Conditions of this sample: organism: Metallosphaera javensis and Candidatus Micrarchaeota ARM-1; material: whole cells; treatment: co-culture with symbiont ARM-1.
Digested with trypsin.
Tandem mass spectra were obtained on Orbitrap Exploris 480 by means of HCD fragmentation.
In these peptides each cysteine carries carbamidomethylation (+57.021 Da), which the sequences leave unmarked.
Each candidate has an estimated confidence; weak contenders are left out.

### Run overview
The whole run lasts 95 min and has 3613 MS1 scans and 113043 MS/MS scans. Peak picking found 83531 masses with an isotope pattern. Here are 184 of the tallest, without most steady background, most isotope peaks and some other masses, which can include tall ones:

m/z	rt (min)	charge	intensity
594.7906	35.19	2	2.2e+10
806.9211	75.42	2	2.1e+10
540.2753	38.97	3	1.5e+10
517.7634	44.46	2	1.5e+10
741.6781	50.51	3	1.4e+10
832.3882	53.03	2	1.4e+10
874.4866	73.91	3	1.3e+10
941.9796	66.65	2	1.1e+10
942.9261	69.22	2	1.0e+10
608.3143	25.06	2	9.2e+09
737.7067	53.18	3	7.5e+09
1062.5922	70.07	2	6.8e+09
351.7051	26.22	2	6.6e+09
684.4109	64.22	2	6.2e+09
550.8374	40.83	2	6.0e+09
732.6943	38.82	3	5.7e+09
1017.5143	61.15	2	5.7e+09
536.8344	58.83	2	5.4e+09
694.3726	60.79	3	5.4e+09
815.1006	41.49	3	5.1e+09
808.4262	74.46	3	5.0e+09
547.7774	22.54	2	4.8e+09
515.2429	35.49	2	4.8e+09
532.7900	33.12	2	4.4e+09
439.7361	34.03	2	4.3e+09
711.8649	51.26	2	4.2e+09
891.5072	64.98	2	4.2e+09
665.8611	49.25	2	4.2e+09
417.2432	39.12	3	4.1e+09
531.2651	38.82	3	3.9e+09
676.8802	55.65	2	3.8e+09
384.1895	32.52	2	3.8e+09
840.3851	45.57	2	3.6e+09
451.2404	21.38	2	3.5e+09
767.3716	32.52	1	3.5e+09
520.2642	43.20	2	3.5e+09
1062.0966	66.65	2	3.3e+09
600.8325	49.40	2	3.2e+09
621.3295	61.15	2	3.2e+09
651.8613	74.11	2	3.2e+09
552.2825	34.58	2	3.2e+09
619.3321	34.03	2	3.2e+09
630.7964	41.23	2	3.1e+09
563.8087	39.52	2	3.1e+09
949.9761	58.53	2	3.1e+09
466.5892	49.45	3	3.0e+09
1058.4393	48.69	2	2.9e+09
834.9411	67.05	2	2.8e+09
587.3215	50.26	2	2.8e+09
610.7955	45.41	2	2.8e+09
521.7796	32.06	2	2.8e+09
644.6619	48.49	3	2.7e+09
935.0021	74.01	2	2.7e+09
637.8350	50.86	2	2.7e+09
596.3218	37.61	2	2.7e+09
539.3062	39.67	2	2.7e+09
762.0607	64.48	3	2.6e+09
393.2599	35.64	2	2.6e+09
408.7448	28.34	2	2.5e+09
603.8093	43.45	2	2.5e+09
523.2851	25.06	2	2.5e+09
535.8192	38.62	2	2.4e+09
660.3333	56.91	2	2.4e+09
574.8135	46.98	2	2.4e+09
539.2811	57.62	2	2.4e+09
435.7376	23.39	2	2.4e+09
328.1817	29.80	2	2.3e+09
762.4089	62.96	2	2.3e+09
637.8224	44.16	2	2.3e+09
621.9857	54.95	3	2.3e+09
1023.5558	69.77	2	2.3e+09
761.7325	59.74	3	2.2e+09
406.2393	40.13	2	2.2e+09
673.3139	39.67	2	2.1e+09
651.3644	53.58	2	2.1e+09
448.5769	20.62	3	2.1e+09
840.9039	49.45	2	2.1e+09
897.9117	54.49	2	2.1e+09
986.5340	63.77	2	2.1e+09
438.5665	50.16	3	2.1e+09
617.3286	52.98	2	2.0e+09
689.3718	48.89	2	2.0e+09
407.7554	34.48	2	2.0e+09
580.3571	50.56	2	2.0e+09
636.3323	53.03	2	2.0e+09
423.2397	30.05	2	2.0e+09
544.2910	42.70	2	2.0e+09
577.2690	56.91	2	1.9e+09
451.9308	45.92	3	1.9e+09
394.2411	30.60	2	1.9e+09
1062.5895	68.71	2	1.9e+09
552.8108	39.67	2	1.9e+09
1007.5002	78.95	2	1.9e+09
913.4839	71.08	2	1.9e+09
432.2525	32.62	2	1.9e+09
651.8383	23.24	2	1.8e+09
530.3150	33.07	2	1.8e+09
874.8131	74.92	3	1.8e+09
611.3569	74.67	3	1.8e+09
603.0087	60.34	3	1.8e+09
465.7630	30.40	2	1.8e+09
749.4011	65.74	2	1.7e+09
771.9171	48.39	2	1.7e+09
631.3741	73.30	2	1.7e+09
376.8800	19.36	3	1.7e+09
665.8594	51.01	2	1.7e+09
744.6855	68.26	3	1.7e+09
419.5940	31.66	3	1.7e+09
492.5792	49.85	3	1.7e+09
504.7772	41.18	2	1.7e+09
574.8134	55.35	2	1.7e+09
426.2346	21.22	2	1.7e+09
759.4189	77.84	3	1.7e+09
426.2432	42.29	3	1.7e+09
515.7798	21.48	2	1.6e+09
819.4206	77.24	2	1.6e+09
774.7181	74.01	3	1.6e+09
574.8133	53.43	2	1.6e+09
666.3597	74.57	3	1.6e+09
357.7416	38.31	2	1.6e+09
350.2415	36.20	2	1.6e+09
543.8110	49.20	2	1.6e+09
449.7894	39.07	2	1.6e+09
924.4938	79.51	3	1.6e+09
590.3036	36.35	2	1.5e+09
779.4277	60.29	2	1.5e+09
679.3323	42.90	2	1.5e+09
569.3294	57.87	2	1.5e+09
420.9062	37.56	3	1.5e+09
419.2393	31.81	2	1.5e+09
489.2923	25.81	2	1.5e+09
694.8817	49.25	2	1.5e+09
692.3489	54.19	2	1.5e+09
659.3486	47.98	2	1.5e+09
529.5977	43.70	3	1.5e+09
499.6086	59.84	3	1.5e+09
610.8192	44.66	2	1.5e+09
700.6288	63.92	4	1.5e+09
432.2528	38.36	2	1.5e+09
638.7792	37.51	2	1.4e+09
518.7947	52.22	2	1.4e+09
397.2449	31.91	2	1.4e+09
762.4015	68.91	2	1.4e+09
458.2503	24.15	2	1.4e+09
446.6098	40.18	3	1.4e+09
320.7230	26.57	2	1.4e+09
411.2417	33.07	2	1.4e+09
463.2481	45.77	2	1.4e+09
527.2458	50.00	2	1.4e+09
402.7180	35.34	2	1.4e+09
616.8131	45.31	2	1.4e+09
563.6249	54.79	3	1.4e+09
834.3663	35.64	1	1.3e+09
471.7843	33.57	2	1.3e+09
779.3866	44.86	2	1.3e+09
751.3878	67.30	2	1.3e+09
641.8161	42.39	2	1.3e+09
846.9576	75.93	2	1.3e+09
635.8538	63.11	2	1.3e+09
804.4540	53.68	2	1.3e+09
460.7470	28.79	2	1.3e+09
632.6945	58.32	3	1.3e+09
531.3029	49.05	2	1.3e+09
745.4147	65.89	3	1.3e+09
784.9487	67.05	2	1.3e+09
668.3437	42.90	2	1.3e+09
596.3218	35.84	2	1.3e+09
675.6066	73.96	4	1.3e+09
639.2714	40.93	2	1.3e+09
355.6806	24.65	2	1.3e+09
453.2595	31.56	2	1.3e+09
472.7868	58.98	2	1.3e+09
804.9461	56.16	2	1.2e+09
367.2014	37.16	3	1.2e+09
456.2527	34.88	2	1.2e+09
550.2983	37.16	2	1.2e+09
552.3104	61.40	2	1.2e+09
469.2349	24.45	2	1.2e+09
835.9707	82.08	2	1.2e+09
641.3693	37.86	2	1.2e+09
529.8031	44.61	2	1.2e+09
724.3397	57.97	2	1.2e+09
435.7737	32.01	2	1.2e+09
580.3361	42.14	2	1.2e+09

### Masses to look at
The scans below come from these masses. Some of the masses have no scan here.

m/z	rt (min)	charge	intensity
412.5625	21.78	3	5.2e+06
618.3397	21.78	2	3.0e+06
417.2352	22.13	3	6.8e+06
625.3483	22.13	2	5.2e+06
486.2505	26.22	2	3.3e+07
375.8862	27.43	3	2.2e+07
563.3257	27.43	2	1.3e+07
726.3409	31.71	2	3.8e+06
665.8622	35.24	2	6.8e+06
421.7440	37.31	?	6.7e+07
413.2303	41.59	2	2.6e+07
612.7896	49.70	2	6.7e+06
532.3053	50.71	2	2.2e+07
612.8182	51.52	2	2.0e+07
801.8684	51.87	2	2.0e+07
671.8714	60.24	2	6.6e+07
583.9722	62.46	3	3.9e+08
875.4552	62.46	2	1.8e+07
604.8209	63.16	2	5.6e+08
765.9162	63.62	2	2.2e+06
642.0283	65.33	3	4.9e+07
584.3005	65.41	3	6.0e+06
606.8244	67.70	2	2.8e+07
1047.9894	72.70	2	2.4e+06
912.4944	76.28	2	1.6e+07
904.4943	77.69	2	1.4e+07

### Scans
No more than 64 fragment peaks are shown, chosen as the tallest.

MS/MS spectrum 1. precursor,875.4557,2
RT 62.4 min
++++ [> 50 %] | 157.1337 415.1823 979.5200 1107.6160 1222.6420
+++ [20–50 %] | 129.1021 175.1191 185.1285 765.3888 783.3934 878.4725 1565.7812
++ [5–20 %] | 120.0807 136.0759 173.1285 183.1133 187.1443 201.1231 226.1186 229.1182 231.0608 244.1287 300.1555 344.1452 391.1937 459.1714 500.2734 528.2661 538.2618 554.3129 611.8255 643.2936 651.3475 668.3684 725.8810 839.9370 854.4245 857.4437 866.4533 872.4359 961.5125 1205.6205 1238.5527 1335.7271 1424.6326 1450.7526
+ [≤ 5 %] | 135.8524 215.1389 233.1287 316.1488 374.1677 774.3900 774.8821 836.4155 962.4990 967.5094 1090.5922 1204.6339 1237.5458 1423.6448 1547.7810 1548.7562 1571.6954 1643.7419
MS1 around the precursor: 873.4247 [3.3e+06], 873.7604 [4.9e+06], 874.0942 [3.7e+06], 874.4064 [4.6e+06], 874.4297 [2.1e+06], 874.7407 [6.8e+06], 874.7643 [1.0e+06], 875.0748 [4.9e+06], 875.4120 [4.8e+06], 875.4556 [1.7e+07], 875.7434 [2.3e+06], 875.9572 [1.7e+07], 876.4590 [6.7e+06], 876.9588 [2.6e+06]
Best match: AIDDIDKTINLFSER (prob. 0.99)
What each peak is:
120.0807	immonium F
157.1337	a2
175.1191	y1
185.1285	b2
187.1443	TI-28 internal
201.1231	ID-28 internal
215.1389	TI internal
229.1182	ID internal
231.0608	DD internal
244.1287	DK internal
300.1555	b3
344.1452	IDD internal
374.1677	y3-17
391.1937	y3
415.1823	b4
459.1714	DDID internal
500.2734	a5
528.2661	b5
538.2618	y4
554.3129	y9(2+)
611.8255	y10(2+)
643.2936	b6
651.3475	y5
668.3684	y11(2+)
725.8810	y12(2+)
765.3888	y6
774.3900	y13-18(2+)
774.8821	y13-17(2+)
783.3934	y13(2+)
839.9370	y14(2+)
854.4245	b8-18
866.4533	p-18(2+)
872.4359	b8
878.4725	y7
961.5125	y8-18
962.4990	y8-17
967.5094	b9-18
979.5200	y8
1090.5922	y9-17
1107.6160	y9
1204.6339	y10-18
1205.6205	y10-17
1222.6420	y10
1335.7271	y11
1450.7526	y12
1547.7810	y13-18
1548.7562	y13-17
1565.7812	y13

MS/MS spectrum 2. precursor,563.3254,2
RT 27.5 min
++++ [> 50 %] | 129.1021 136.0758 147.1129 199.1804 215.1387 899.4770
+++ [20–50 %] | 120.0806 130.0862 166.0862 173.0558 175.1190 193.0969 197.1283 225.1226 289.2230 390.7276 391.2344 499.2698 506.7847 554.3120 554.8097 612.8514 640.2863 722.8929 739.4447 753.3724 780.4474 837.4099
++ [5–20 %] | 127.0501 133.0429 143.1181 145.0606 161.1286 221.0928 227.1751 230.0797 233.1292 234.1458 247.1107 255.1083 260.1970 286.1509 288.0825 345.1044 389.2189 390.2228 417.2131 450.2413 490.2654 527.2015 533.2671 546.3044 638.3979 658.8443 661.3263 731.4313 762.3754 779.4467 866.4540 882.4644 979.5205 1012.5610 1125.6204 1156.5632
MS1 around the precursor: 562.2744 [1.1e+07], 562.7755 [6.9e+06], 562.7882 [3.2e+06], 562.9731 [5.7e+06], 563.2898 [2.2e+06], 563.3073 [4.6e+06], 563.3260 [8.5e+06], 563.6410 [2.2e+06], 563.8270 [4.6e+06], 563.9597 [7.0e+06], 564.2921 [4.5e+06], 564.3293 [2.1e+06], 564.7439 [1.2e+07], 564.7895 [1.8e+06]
Best match: ILCTHQLLK (prob. 0.99)
What each peak is:
129.1021	y1-18
130.0862	y1-17
133.0429	immonium C(cam)
147.1129	y1
199.1804	a2
227.1751	b2
260.1970	y2
450.2413	y7(2+)
506.7847	y8(2+)
527.2015	CTHQ internal
554.8097	p-17(2+)
638.3979	y5
739.4447	y6
753.3724	b6
866.4540	b7
899.4770	y7
1012.5610	y8

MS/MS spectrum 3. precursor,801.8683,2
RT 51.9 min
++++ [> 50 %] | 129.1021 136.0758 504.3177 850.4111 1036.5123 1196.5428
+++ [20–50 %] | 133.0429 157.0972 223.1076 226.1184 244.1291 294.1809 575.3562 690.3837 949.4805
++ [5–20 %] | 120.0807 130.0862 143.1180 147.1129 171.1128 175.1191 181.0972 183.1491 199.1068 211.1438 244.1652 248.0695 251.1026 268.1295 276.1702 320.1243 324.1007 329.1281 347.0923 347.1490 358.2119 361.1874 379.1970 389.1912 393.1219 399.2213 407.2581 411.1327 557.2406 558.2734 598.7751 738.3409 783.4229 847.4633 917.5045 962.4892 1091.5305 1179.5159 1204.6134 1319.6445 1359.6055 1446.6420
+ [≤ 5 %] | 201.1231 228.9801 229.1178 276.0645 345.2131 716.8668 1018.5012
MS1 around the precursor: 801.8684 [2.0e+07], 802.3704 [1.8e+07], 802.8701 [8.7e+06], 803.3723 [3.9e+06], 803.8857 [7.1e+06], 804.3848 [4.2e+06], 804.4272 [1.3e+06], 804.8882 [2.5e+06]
Best match: GVSYCSVCDAPLFK (prob. 0.99)
What each peak is:
120.0807	immonium F
129.1021	a2
130.0862	y1-17
133.0429	immonium C(cam)
136.0758	immonium Y
147.1129	y1
157.0972	b2
183.1491	PL-28 internal
211.1438	PL internal
223.1076	SY-28 internal
226.1184	b3-18
244.1291	b3
248.0695	CS internal
251.1026	SY internal
276.0645	CD internal
276.1702	y2-18
294.1809	y2
324.1007	YC internal
358.2119	PLF internal
393.1219	SYC-18 internal
411.1327	SYC internal
504.3177	y4
575.3562	y5
598.7751	y10(2+)
690.3837	y6
850.4111	y7
949.4805	y8
1018.5012	y9-18
1036.5123	y9
1179.5159	y10-17
1196.5428	y10
1359.6055	y11
1446.6420	y12

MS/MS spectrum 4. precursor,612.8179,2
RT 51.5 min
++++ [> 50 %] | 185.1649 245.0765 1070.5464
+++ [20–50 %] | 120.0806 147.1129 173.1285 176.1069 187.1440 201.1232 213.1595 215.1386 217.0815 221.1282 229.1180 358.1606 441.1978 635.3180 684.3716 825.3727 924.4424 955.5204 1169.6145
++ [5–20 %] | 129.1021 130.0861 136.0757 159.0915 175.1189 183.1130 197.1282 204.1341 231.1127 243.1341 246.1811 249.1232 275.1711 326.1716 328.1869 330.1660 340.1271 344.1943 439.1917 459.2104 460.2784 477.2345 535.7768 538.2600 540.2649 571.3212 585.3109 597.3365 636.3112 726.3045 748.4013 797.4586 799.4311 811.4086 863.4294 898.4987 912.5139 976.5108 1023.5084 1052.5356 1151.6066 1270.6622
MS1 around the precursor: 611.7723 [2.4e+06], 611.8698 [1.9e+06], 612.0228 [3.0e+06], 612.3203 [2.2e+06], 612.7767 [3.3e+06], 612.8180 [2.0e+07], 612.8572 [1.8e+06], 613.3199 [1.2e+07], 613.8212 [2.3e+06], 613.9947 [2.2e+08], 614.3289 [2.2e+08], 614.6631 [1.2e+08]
Best match: FTLDIGGM[Oxidation]VAGK (prob. 0.99)
What each peak is:
120.0806	immonium F
129.1021	y1-18
130.0861	y1-17
147.1129	y1
204.1341	y2
221.1282	a2
231.1127	b2-18
249.1232	b2
275.1711	y3
344.1943	b3-18
477.2345	b4
571.3212	y7-64
635.3180	y7
748.4013	y8
799.4311	y9-64
863.4294	y9
912.5139	y10-64
976.5108	y10

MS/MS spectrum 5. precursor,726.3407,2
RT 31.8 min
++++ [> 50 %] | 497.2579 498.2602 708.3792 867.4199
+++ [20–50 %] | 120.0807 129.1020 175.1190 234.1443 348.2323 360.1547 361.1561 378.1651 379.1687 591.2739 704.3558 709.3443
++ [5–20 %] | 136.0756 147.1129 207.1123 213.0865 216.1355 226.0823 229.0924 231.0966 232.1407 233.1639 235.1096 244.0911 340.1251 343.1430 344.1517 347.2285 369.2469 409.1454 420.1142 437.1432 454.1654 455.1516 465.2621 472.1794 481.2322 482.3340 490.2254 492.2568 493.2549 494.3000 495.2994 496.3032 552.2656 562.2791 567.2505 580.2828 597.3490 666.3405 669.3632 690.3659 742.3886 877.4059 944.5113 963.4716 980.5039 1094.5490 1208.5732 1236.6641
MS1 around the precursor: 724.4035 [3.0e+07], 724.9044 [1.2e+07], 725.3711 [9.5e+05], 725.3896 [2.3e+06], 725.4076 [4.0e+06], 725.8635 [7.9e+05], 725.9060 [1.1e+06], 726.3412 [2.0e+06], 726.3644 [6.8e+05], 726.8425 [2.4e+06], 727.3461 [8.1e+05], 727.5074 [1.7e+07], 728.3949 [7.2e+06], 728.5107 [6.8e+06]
Best match: ENNNIYITEEGR (prob. 0.99)
What each peak is:
136.0756	immonium Y
175.1190	y1
226.0823	b2-18
232.1407	y2
244.0911	b2
340.1251	b3-18
344.1517	y3-17
454.1654	b4-18
455.1516	b4-17
472.1794	b4
490.2254	y4
567.2505	b5-18
591.2739	y5
704.3558	y6
867.4199	y7
963.4716	y8-17
980.5039	y8
1094.5490	y9

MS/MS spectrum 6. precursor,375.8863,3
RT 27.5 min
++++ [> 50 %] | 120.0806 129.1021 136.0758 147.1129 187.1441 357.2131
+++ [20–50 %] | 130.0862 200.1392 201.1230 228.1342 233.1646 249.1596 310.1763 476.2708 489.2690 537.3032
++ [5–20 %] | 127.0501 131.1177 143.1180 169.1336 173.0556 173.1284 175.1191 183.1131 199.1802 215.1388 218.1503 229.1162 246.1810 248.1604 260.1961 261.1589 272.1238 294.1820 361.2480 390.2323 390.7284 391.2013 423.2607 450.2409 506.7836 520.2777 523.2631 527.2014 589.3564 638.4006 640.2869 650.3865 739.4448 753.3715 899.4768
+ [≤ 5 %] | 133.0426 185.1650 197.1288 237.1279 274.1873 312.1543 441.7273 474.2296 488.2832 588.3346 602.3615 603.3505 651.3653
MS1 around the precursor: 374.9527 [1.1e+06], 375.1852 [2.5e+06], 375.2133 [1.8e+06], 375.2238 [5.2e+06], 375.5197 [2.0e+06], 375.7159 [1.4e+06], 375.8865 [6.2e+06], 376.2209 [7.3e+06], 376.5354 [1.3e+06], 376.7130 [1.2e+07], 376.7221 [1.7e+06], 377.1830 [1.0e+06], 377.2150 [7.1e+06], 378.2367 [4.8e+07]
The same neutral mass as scan 2, at another charge and at about the same time. Shared peaks include scan 2's b6, y1, y2, y5, y6, y7, y7(2+) and y8(2+).
Best match: ILCTHQLLK (prob. 0.99)
What each peak is:
129.1021	y1-18
130.0862	y1-17
133.0426	immonium C(cam)
147.1129	y1
187.1441	y3(2+)
199.1802	a2
260.1961	y2
441.7273	y7-17(2+)
450.2409	y7(2+)
506.7836	y8(2+)
527.2014	CTHQ internal
638.4006	y5
739.4448	y6
753.3715	b6
899.4768	y7

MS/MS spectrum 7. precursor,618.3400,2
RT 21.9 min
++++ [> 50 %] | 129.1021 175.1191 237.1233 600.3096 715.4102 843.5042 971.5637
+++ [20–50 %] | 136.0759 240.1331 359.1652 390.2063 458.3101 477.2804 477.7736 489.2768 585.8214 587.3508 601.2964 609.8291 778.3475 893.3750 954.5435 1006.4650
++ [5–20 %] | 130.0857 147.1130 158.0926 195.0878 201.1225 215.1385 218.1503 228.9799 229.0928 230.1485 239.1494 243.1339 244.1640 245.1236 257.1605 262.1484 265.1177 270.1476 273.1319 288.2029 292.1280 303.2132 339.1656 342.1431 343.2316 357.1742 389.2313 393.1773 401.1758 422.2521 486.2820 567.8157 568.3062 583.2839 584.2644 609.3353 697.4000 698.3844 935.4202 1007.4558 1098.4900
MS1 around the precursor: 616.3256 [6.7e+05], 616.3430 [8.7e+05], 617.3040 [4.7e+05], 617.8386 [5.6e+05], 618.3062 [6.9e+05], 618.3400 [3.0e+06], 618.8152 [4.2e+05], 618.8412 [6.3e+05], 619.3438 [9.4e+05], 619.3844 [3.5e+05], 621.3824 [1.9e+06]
Best match: TYQKQEGLLR (prob. 0.99)
What each peak is:
136.0759	immonium Y
158.0926	y1-17
175.1191	y1
237.1233	a2
257.1605	QK internal
265.1177	b2
288.2029	y2
292.1280	YQ internal
393.1773	b3
422.2521	y7(2+)
458.3101	y4
477.2804	y8-18(2+)
477.7736	y8-17(2+)
486.2820	y8(2+)
567.8157	y9(2+)
587.3508	y5
609.3353	p-18(2+)
609.8291	p-17(2+)
697.4000	y6-18
698.3844	y6-17
715.4102	y6
843.5042	y7
954.5435	y8-17
971.5637	y8

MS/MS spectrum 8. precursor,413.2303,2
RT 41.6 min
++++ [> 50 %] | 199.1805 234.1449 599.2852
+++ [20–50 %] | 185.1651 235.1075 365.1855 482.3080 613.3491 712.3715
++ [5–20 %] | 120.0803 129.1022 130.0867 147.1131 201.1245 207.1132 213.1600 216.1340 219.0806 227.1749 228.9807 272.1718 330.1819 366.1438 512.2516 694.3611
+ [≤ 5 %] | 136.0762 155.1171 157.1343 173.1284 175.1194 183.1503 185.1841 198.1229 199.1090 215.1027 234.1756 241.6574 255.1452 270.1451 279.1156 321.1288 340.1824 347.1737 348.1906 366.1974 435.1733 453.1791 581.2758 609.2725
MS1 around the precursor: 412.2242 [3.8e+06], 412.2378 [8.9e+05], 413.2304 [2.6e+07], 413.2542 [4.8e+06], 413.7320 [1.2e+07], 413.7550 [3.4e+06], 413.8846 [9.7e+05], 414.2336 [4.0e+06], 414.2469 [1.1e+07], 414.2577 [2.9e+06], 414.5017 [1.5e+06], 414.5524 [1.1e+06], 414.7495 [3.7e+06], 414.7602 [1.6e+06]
Best match: LLSFMSK (prob. 0.98)
What each peak is:
120.0803	immonium F
129.1022	y1-18
130.0867	y1-17
147.1131	y1
173.1284	LS-28 internal
199.1805	a2
201.1245	LS internal
207.1132	SF-28 internal
216.1340	y2-18
219.0806	MS internal
227.1749	b2
234.1449	y2
235.1075	SF internal
279.1156	FM internal
330.1819	LSF-18 internal
347.1737	y3-18
348.1906	LSF internal
365.1855	y3
453.1791	SFMS internal
512.2516	y4
581.2758	y5-18
599.2852	y5
694.3611	y6-18
712.3715	y6

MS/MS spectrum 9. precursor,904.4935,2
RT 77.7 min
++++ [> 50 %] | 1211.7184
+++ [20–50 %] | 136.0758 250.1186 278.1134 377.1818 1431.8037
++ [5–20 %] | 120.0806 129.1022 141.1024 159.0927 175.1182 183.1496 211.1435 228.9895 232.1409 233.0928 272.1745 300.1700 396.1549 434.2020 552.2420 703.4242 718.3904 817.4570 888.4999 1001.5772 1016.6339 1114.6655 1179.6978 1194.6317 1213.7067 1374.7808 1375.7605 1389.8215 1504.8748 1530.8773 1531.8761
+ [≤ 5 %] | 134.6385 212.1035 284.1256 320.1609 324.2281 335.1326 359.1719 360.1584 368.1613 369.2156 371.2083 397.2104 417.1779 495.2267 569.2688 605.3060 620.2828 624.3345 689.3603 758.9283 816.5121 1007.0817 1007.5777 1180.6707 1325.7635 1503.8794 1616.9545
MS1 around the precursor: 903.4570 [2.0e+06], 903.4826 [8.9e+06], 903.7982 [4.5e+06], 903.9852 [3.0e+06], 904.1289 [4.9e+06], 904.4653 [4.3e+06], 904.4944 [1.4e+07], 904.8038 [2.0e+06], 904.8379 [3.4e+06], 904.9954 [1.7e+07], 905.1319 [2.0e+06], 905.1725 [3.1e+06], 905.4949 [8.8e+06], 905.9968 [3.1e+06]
Best match: NYVGYPIIAVLMLEGR (prob. 0.99)
What each peak is:
136.0758	immonium Y
175.1182	y1
183.1496	PI-28 internal
211.1435	PI internal
232.1409	y2
250.1186	a2
278.1134	b2
320.1609	YVG internal
324.2281	PII internal
359.1719	b3-18
360.1584	b3-17
377.1818	b3
417.1779	b4-17
434.2020	b4
605.3060	y5
718.3904	y6
817.4570	y7
888.4999	y8
1001.5772	y9
1114.6655	y10
1211.7184	y11
1374.7808	y12
1431.8037	y13
1530.8773	y14
1531.8761	y14 iso1

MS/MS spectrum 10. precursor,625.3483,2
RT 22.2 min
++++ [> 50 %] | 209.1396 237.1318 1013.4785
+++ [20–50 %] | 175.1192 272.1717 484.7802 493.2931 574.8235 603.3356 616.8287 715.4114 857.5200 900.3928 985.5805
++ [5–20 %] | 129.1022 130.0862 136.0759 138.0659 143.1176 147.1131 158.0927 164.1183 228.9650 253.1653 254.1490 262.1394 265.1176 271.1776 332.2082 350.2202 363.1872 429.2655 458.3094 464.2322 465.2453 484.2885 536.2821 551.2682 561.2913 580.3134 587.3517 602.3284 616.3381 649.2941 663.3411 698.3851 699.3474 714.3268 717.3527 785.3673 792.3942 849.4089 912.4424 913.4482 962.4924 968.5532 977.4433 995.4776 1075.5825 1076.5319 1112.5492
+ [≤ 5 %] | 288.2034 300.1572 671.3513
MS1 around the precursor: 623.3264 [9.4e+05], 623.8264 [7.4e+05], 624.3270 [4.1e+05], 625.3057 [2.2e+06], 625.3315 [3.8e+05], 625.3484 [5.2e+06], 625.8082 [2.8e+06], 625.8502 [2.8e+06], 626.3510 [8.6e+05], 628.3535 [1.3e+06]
Compared with scan 7, this peptide measures about 14.02 Da heavier. The peaks in common include scan 7's b2, y1, y2, y4, y5 and y6. Shifted by that mass, divided by the ion's charge: that scan's y7 to 857.5200, y7(2+) to 429.2655, y8 to 985.5805, y8(2+) to 493.2931, y9(2+) to 574.8235.
Best match: TYQK[Methyl]QEGLLR (prob. 0.90)
What each peak is:
136.0759	immonium Y
158.0927	y1-17
175.1192	y1
265.1176	b2
271.1776	y2-17
288.2034	y2
300.1572	EGL internal
429.2655	y7(2+)
458.3094	y4
484.2885	y8-18(2+)
484.7802	y8-17(2+)
493.2931	y8(2+)
574.8235	y9(2+)
587.3517	y5
616.3381	p-18(2+)
616.8287	p-17(2+)
663.3411	b5
698.3851	y6-17
715.4114	y6
792.3942	b6
849.4089	b7
857.5200	y7
962.4924	b8
968.5532	y8-17
985.5805	y8
1075.5825	b9

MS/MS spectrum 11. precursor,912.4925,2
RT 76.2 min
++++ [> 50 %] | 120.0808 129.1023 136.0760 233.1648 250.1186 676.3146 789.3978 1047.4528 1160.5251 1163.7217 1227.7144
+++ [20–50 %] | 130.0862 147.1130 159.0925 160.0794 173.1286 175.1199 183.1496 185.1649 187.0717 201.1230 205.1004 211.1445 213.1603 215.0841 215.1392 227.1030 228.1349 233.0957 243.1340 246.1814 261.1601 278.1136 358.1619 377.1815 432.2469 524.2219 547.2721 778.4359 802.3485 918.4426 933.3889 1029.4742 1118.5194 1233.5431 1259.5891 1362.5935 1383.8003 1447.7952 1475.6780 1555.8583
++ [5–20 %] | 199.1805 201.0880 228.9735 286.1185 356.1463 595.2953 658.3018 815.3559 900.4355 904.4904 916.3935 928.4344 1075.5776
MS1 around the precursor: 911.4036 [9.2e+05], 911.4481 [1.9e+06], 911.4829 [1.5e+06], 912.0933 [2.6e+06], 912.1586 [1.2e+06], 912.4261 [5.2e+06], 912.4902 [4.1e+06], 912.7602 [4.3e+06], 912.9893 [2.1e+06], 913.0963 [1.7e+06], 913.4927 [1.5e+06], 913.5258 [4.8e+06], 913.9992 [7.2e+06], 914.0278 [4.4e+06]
Against scan 9, this peptide measures about 16.00 Da heavier. Recurring here: that scan's b2, b3 and y1. Moved by the same mass: that scan's y8 to 904.4904, y11 to 1227.7144, y13 to 1447.7952.
Best match: NYVGYPIIAVLM[Oxidation]LEGR (prob. 0.90)
What each peak is:
136.0760	immonium Y
175.1199	y1
250.1186	a2
278.1136	b2
377.1815	b3
676.3146	b6-18
789.3978	b7-18
904.4904	y8
1163.7217	y11-64
1227.7144	y11
1383.8003	y13-64
1447.7952	y13

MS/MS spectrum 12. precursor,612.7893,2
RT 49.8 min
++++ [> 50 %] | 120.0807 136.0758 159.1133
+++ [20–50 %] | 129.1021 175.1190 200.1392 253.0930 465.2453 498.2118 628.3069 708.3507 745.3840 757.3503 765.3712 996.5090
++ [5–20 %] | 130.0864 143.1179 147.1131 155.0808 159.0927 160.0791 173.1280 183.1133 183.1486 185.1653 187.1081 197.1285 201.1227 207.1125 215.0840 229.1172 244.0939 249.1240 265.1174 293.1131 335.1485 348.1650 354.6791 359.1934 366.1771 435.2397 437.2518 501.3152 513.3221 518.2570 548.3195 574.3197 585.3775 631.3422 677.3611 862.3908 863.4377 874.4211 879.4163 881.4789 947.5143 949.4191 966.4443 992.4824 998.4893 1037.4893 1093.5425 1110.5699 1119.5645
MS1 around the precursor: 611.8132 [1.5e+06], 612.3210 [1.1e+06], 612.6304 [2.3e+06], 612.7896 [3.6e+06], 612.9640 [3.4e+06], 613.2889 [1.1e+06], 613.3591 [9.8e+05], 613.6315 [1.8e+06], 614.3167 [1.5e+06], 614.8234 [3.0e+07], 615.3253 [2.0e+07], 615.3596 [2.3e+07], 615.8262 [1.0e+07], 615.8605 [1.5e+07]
Best match: MTEWEIYPR (prob. 0.99)
What each peak is:
136.0758	immonium Y
159.0927	immonium W
175.1190	y1
215.0840	b2-18
435.2397	y3
548.3195	y4
677.3611	y5
863.4377	y6
992.4824	y7
1093.5425	y8

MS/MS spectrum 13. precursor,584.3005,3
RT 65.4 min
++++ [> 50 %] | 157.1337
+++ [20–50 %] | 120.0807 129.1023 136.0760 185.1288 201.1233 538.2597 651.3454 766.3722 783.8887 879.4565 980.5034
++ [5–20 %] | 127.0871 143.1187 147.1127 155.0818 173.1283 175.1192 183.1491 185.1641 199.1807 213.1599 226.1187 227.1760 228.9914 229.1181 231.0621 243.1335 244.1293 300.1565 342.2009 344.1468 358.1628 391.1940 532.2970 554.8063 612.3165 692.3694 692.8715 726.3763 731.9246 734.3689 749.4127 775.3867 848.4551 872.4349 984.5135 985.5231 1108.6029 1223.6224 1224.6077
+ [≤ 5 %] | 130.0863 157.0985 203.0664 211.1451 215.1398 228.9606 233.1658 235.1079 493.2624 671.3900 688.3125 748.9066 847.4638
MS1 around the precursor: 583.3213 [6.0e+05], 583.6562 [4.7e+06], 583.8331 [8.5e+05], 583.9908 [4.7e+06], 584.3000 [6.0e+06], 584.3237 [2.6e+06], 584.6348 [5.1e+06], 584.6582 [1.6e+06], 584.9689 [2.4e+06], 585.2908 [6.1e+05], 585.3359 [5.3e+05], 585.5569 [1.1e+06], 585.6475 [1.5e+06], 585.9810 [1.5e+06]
Compared with scan 1, the neutral mass is about 0.98 Da heavier. Recurring here: that scan's b2, b3, b8, y1, y3, y4 and y5. Moved by the same mass, divided by the ion's charge: that scan's y6 to 766.3722, y7 to 879.4565, y8 to 980.5034, y9 to 1108.6029, y9(2+) to 554.8063.
Best match: AIDDIDKTIN[Deamidated]LFSER (prob. 0.99)
What each peak is:
120.0807	immonium F
157.1337	a2
175.1192	y1
185.1288	b2
201.1233	ID-28 internal
203.0664	DD-28 internal
215.1398	TI internal
229.1181	ID internal
231.0621	DD internal
235.1079	FS internal
244.1293	DK internal
300.1565	b3
342.2009	IN[Deamidated]L internal
344.1468	IDD internal
391.1940	y3
493.2624	b9(2+)
538.2597	y4
554.8063	y9(2+)
612.3165	y10(2+)
651.3454	y5
726.3763	y12(2+)
766.3722	y6
783.8887	y13(2+)
872.4349	b8
879.4565	y7
980.5034	y8
985.5231	b9
1108.6029	y9
1223.6224	y10

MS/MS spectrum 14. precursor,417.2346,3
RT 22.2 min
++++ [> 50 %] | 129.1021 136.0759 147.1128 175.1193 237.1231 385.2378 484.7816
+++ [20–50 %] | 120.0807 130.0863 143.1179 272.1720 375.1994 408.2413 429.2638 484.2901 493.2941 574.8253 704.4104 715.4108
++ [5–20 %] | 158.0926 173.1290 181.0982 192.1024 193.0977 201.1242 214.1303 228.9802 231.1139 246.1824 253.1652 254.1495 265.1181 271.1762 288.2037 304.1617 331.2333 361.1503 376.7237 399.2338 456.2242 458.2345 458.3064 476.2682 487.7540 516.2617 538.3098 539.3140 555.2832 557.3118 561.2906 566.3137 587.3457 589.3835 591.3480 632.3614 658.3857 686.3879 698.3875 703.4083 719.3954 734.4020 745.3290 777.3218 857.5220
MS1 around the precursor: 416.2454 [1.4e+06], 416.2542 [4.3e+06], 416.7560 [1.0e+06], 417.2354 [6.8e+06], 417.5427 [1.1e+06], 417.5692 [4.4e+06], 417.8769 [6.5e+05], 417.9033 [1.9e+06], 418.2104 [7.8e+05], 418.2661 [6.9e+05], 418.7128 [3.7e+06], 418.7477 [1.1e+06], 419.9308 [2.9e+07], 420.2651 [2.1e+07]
The same neutral mass as scan 10, at another charge and at about the same time. The peaks in common include scan 10's y2, y4, y5, y6, y7, y7(2+), y8(2+) and y9(2+).
Best match: TYQK[Methyl]QEGLLR (prob. 0.90)
What each peak is:
136.0759	immonium Y
158.0926	y1-17
175.1193	y1
237.1231	a2
265.1181	b2
271.1762	y2-17
288.2037	y2
399.2338	QK[Methyl]Q internal
429.2638	y7(2+)
458.3064	y4
484.2901	y8-18(2+)
484.7816	y8-17(2+)
493.2941	y8(2+)
566.3137	y9-17(2+)
574.8253	y9(2+)
587.3457	y5
698.3875	y6-17
715.4108	y6
857.5220	y7

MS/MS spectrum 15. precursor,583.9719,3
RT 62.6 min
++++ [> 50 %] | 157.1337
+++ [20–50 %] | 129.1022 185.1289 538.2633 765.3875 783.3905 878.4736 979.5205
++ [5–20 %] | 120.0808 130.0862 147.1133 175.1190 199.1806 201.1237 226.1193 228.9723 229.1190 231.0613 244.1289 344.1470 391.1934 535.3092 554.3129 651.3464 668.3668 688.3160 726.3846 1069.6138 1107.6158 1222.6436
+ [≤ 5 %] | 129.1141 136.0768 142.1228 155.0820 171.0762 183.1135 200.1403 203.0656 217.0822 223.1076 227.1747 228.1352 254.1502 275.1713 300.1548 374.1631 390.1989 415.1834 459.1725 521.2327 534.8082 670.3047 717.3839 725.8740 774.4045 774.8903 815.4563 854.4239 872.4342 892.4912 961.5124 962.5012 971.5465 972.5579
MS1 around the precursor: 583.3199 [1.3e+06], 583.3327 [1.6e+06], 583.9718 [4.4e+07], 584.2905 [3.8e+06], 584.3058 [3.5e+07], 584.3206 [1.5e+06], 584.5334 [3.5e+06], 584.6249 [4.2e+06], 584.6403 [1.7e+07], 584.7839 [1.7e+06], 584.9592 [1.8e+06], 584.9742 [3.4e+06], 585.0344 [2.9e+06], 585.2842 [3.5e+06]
The same neutral mass as scan 1, at another charge and at about the same time. The peaks in common include that scan's y7, y8, y9, y9(2+), y10, y11(2+), y12(2+) and y13(2+).
Best match: AIDDIDKTINLFSER (prob. 0.99)
What each peak is:
120.0808	immonium F
129.1141	immonium R
157.1337	a2
175.1190	y1
185.1289	b2
200.1403	IN-28 internal
201.1237	ID-28 internal
203.0656	DD-28 internal
217.0822	SE internal
228.1352	IN internal
229.1190	ID internal
231.0613	DD internal
244.1289	DK internal
300.1548	b3
344.1470	IDD internal
374.1631	y3-17
391.1934	y3
415.1834	b4
459.1725	DDID internal
521.2327	y4-17
538.2633	y4
554.3129	y9(2+)
651.3464	y5
668.3668	y11(2+)
725.8740	y12(2+)
765.3875	y6
774.8903	y13-17(2+)
783.3905	y13(2+)
854.4239	b8-18
872.4342	b8
878.4736	y7
961.5124	y8-18
962.5012	y8-17
979.5205	y8
1107.6158	y9
1222.6436	y10

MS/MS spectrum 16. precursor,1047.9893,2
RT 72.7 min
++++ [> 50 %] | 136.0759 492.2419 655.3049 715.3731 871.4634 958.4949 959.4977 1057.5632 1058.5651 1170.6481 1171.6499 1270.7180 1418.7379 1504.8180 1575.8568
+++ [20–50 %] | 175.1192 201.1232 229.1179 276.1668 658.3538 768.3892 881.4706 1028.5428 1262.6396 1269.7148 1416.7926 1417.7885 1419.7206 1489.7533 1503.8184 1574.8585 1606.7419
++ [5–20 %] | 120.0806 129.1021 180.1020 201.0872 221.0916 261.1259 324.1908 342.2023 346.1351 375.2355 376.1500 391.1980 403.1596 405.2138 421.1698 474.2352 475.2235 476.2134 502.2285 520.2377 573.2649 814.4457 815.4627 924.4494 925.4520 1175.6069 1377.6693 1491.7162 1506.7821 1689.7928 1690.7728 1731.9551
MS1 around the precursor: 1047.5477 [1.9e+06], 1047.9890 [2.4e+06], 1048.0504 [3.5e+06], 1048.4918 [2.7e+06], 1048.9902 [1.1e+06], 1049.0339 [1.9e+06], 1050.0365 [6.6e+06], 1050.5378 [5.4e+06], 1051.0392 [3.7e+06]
Best match: Q[Deamidated]VIM[Oxidation]DNDSFFLLYSETR (prob. 0.98)
What each peak is:
120.0806	immonium F
136.0759	immonium Y
175.1192	y1
201.1232	a2
229.1179	b2
276.1668	y2
324.1908	b3-18
342.2023	b3
405.2138	y3
474.2352	y4-18
475.2235	VIM[Oxidation]D internal
492.2419	y4
655.3049	y5
768.3892	y6
881.4706	y7
1028.5428	y8
1175.6069	y9
1262.6396	y10
1377.6693	y11
1491.7162	y12
1606.7419	y13
1690.7728	b14

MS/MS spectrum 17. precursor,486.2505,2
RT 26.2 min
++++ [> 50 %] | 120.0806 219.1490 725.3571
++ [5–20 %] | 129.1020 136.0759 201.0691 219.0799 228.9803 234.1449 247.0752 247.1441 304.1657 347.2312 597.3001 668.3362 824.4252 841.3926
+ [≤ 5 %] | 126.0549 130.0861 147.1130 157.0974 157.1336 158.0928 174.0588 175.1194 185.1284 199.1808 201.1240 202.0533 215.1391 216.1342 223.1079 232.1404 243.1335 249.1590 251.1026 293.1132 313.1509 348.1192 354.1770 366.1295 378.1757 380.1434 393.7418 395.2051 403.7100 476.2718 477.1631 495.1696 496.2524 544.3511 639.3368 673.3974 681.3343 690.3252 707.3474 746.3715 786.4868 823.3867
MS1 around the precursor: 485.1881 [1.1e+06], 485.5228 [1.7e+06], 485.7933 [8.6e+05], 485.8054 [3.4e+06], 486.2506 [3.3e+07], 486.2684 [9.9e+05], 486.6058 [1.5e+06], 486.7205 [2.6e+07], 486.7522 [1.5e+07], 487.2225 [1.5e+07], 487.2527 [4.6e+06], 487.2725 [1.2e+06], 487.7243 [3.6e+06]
Best match: FVGATTYGR (prob. 0.99)
What each peak is:
120.0806	immonium F
129.1020	VG-28 internal
136.0759	immonium Y
157.0974	VG internal
158.0928	y1-17
175.1194	y1
219.1490	a2
232.1404	y2
247.1441	b2
304.1657	b3
354.1770	y7-18(2+)
378.1757	y3-17
395.2051	y3
403.7100	y8-18(2+)
496.2524	y4
597.3001	y5
668.3362	y6
707.3474	y7-18
725.3571	y7
824.4252	y8

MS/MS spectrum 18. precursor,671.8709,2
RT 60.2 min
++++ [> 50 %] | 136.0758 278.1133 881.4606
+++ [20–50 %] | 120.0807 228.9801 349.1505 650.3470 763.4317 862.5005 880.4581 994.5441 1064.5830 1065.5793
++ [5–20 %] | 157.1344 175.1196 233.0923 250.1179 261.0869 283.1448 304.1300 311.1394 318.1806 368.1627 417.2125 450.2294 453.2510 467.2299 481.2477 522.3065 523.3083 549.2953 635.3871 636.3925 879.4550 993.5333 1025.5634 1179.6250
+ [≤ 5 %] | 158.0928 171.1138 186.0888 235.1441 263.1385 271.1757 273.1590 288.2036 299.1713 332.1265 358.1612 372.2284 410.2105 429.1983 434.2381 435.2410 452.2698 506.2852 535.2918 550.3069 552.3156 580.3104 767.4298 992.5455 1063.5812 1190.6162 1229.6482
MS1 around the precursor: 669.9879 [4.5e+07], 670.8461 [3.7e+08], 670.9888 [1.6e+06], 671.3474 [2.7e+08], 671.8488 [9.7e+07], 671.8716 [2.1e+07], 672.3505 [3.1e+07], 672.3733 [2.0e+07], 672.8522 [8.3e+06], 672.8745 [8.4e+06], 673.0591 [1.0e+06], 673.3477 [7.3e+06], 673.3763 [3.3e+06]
Best match: LGFYVITVSTSR (prob. 0.99)
What each peak is:
120.0807	immonium F
136.0758	immonium Y
158.0928	y1-17
171.1138	b2
175.1196	y1
318.1806	b3
368.1627	GFY internal
410.2105	FYV internal
450.2294	y4
453.2510	a4
467.2299	GFYV internal
481.2477	b4
549.2953	y5
552.3156	a5
580.3104	b5
650.3470	y6
763.4317	y7
862.5005	y8
1025.5634	y9
1063.5812	b10-18
1229.6482	y11

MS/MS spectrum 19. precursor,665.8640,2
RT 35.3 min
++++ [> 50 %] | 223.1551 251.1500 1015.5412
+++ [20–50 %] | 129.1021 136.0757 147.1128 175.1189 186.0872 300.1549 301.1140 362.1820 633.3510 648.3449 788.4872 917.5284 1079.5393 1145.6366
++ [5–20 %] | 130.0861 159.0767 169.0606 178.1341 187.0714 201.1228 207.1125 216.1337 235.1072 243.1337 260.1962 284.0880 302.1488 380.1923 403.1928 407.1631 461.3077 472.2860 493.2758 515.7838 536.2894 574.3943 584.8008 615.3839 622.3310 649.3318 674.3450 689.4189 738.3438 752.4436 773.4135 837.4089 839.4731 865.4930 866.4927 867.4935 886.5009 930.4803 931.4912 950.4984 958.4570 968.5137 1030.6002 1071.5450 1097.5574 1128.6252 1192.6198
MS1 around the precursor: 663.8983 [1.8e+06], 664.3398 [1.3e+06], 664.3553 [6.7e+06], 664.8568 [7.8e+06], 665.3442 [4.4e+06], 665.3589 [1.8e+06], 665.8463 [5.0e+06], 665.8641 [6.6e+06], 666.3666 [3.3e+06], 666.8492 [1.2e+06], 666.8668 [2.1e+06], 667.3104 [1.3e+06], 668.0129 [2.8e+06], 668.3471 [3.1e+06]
Best match: GQDLEVDISKVK (prob. 0.99)
What each peak is:
129.1021	y1-18
130.0861	y1-17
147.1128	y1
169.0606	b2-17
186.0872	b2
284.0880	b3-17
301.1140	b3
461.3077	y4
574.3943	y5
689.4189	y6
788.4872	y7
917.5284	y8
1145.6366	y10
Probable co-eluting peptide: HIELVSDIM[Oxidation]TR, 2+, precursor 665.35. Ions: y1 175.1189, b2 251.1500, b3 380.1923, b4 493.2758, y4 536.2894, y6 738.3438, y7 837.4089, y8 950.4984, y9 1079.5393, y10 1192.6198

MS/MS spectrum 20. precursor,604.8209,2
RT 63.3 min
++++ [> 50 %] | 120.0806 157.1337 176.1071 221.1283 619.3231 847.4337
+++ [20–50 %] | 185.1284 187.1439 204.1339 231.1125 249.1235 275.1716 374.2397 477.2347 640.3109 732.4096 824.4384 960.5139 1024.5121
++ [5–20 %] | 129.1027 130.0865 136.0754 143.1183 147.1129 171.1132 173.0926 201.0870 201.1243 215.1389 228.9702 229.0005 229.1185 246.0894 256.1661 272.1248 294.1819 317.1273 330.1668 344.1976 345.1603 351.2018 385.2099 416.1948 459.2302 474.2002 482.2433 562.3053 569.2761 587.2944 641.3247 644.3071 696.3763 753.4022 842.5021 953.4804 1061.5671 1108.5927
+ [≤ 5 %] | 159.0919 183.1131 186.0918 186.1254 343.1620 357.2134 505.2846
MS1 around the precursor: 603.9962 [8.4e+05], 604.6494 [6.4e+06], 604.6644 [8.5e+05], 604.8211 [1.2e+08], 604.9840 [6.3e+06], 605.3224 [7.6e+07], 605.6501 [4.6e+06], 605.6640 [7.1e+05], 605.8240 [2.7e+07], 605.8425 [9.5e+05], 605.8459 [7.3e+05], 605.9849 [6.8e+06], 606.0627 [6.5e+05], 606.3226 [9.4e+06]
Against scan 4, the neutral mass is about 15.99 Da lighter. Recurring here: scan 4's b2, b4, y1, y2 and y3. Shifted by that mass: scan 4's y7 to 619.3231, y8 to 732.4096, y9 to 847.4337, y10 to 960.5139.
Best match: FTLDIGGMVAGK (prob. 0.99)
What each peak is:
120.0806	immonium F
129.1027	y1-18
130.0865	y1-17
143.1183	IG-28 internal
147.1129	y1
171.1132	IG internal
186.1254	y2-18
187.1439	TL-28 internal
201.1243	LD-28 internal
204.1339	y2
215.1389	TL internal
221.1283	a2
229.1185	LD internal
231.1125	b2-18
246.0894	GGM internal
249.1235	b2
275.1716	y3
330.1668	TLD internal
343.1620	DIGG internal
344.1976	b3-18
345.1603	GGMV internal
357.2134	y4-17
374.2397	y4
477.2347	b4
505.2846	y5
562.3053	y6
619.3231	y7
732.4096	y8
847.4337	y9
960.5139	y10
1061.5671	y11

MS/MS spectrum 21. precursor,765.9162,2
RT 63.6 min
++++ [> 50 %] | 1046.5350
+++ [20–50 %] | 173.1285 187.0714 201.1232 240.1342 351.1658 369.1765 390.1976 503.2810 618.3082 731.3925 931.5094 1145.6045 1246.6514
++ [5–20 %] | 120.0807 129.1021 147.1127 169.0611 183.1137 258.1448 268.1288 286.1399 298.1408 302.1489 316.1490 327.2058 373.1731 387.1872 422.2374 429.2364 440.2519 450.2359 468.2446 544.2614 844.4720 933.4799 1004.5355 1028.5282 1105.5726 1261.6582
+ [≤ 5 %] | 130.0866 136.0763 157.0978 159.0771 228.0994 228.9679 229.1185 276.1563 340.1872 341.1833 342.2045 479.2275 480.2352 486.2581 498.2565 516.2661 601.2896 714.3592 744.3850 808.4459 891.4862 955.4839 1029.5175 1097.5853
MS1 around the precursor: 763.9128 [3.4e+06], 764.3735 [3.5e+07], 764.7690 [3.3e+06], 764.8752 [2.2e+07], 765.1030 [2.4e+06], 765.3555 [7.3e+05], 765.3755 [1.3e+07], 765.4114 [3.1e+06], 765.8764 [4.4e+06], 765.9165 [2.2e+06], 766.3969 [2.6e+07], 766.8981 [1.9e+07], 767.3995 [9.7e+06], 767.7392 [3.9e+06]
Best match: GVLGVTATDLSALEGK (prob. 0.45) / GVLGVTATDLSALGEK (prob. 0.05) / none of these (prob. 0.50)
What each peak is, assuming the first:
129.1021	a2
130.0866	y1-17
147.1127	y1
157.0978	b2
316.1490	y3-17
327.2058	b4
429.2364	y4-17
933.4799	y9
1004.5355	y10
1105.5726	y11
1261.6582	y13

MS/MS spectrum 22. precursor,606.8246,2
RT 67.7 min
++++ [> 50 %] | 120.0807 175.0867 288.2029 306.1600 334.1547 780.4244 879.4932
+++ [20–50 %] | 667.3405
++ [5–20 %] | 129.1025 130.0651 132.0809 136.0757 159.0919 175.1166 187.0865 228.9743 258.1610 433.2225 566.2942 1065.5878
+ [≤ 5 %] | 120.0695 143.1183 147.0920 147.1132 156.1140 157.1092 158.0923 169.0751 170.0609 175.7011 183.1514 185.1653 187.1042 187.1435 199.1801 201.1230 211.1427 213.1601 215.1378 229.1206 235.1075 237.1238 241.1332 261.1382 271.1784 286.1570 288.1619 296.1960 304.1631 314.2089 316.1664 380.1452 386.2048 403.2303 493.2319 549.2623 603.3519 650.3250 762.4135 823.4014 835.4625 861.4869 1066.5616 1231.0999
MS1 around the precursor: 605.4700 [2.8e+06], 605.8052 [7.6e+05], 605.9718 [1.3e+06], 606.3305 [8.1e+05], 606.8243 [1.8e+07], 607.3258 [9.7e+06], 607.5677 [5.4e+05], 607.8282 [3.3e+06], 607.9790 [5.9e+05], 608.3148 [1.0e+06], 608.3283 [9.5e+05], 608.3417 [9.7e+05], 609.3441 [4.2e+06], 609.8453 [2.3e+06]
Best match: FWVITYDLR (prob. 0.99)
What each peak is:
120.0807	immonium F
136.0757	immonium Y
157.1092	y1-18
158.0923	y1-17
159.0919	immonium W
175.1166	y1
185.1653	VI-28 internal
187.1435	IT-28 internal
213.1601	VI internal
215.1378	IT internal
258.1610	WV-28 internal
271.1784	y2-17
286.1570	WV internal
288.2029	y2
296.1960	VIT-18 internal
306.1600	a2
314.2089	VIT internal
334.1547	b2
380.1452	TYD internal
386.2048	y3-17
403.2303	y3
433.2225	b3
493.2319	ITYD internal
549.2623	y4-17
566.2942	y4
667.3405	y5
762.4135	y6-18
780.4244	y6
861.4869	y7-18
879.4932	y7

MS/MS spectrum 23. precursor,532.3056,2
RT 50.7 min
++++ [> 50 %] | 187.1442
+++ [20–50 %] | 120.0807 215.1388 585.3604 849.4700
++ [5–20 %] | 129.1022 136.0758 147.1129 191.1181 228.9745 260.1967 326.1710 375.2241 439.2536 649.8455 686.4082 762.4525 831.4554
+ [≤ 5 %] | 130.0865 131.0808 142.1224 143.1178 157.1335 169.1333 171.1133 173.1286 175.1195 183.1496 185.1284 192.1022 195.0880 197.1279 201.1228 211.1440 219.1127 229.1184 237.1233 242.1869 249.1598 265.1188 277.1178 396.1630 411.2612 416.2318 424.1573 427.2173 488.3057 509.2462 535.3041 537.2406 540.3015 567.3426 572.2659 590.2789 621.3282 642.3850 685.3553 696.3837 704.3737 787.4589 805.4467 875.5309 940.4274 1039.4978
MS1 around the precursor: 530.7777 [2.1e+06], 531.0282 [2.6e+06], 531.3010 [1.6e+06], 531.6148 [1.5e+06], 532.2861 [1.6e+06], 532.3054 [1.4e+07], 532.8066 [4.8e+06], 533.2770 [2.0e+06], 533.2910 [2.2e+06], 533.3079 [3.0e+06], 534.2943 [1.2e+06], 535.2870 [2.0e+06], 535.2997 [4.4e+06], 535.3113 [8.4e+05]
Best match: TLYTPLDLK (prob. 0.99)
What each peak is:
129.1022	y1-18
130.0865	y1-17
136.0758	immonium Y
147.1129	y1
183.1496	PL-28 internal
187.1442	a2
197.1279	b2-18
201.1228	LD-28 internal
211.1440	PL internal
215.1388	b2
229.1184	LD internal
237.1233	YT-28 internal
242.1869	y2-18
260.1967	y2
265.1188	YT internal
326.1710	PLD internal
375.2241	y3
416.2318	y7-18(2+)
427.2173	TPLD internal
439.2536	PLDL internal
488.3057	y4
585.3604	y5
686.4082	y6
831.4554	y7-18
849.4700	y7

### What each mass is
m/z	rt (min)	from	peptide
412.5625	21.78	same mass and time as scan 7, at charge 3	TYQKQEGLLR
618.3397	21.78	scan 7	TYQKQEGLLR
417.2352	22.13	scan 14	TYQK[Methyl]QEGLLR
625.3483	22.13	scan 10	TYQK[Methyl]QEGLLR
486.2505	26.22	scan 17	FVGATTYGR
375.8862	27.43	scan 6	ILCTHQLLK
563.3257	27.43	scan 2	ILCTHQLLK
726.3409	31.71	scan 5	ENNNIYITEEGR
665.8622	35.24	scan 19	GQDLEVDISKVK
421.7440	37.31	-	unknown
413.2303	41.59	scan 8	LLSFMSK
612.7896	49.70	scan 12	MTEWEIYPR
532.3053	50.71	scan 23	TLYTPLDLK
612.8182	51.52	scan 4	FTLDIGGM[Oxidation]VAGK
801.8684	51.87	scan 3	GVSYCSVCDAPLFK
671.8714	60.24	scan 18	LGFYVITVSTSR
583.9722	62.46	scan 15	AIDDIDKTINLFSER
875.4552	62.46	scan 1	AIDDIDKTINLFSER
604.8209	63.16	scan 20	FTLDIGGMVAGK
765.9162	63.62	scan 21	GVLGVTATDLSALEGK (only a guess)
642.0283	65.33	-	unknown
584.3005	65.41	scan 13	AIDDIDKTIN[Deamidated]LFSER
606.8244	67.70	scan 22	FWVITYDLR
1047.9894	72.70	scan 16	Q[Deamidated]VIM[Oxidation]DNDSFFLLYSETR
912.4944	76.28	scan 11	NYVGYPIIAVLM[Oxidation]LEGR
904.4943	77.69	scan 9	NYVGYPIIAVLMLEGR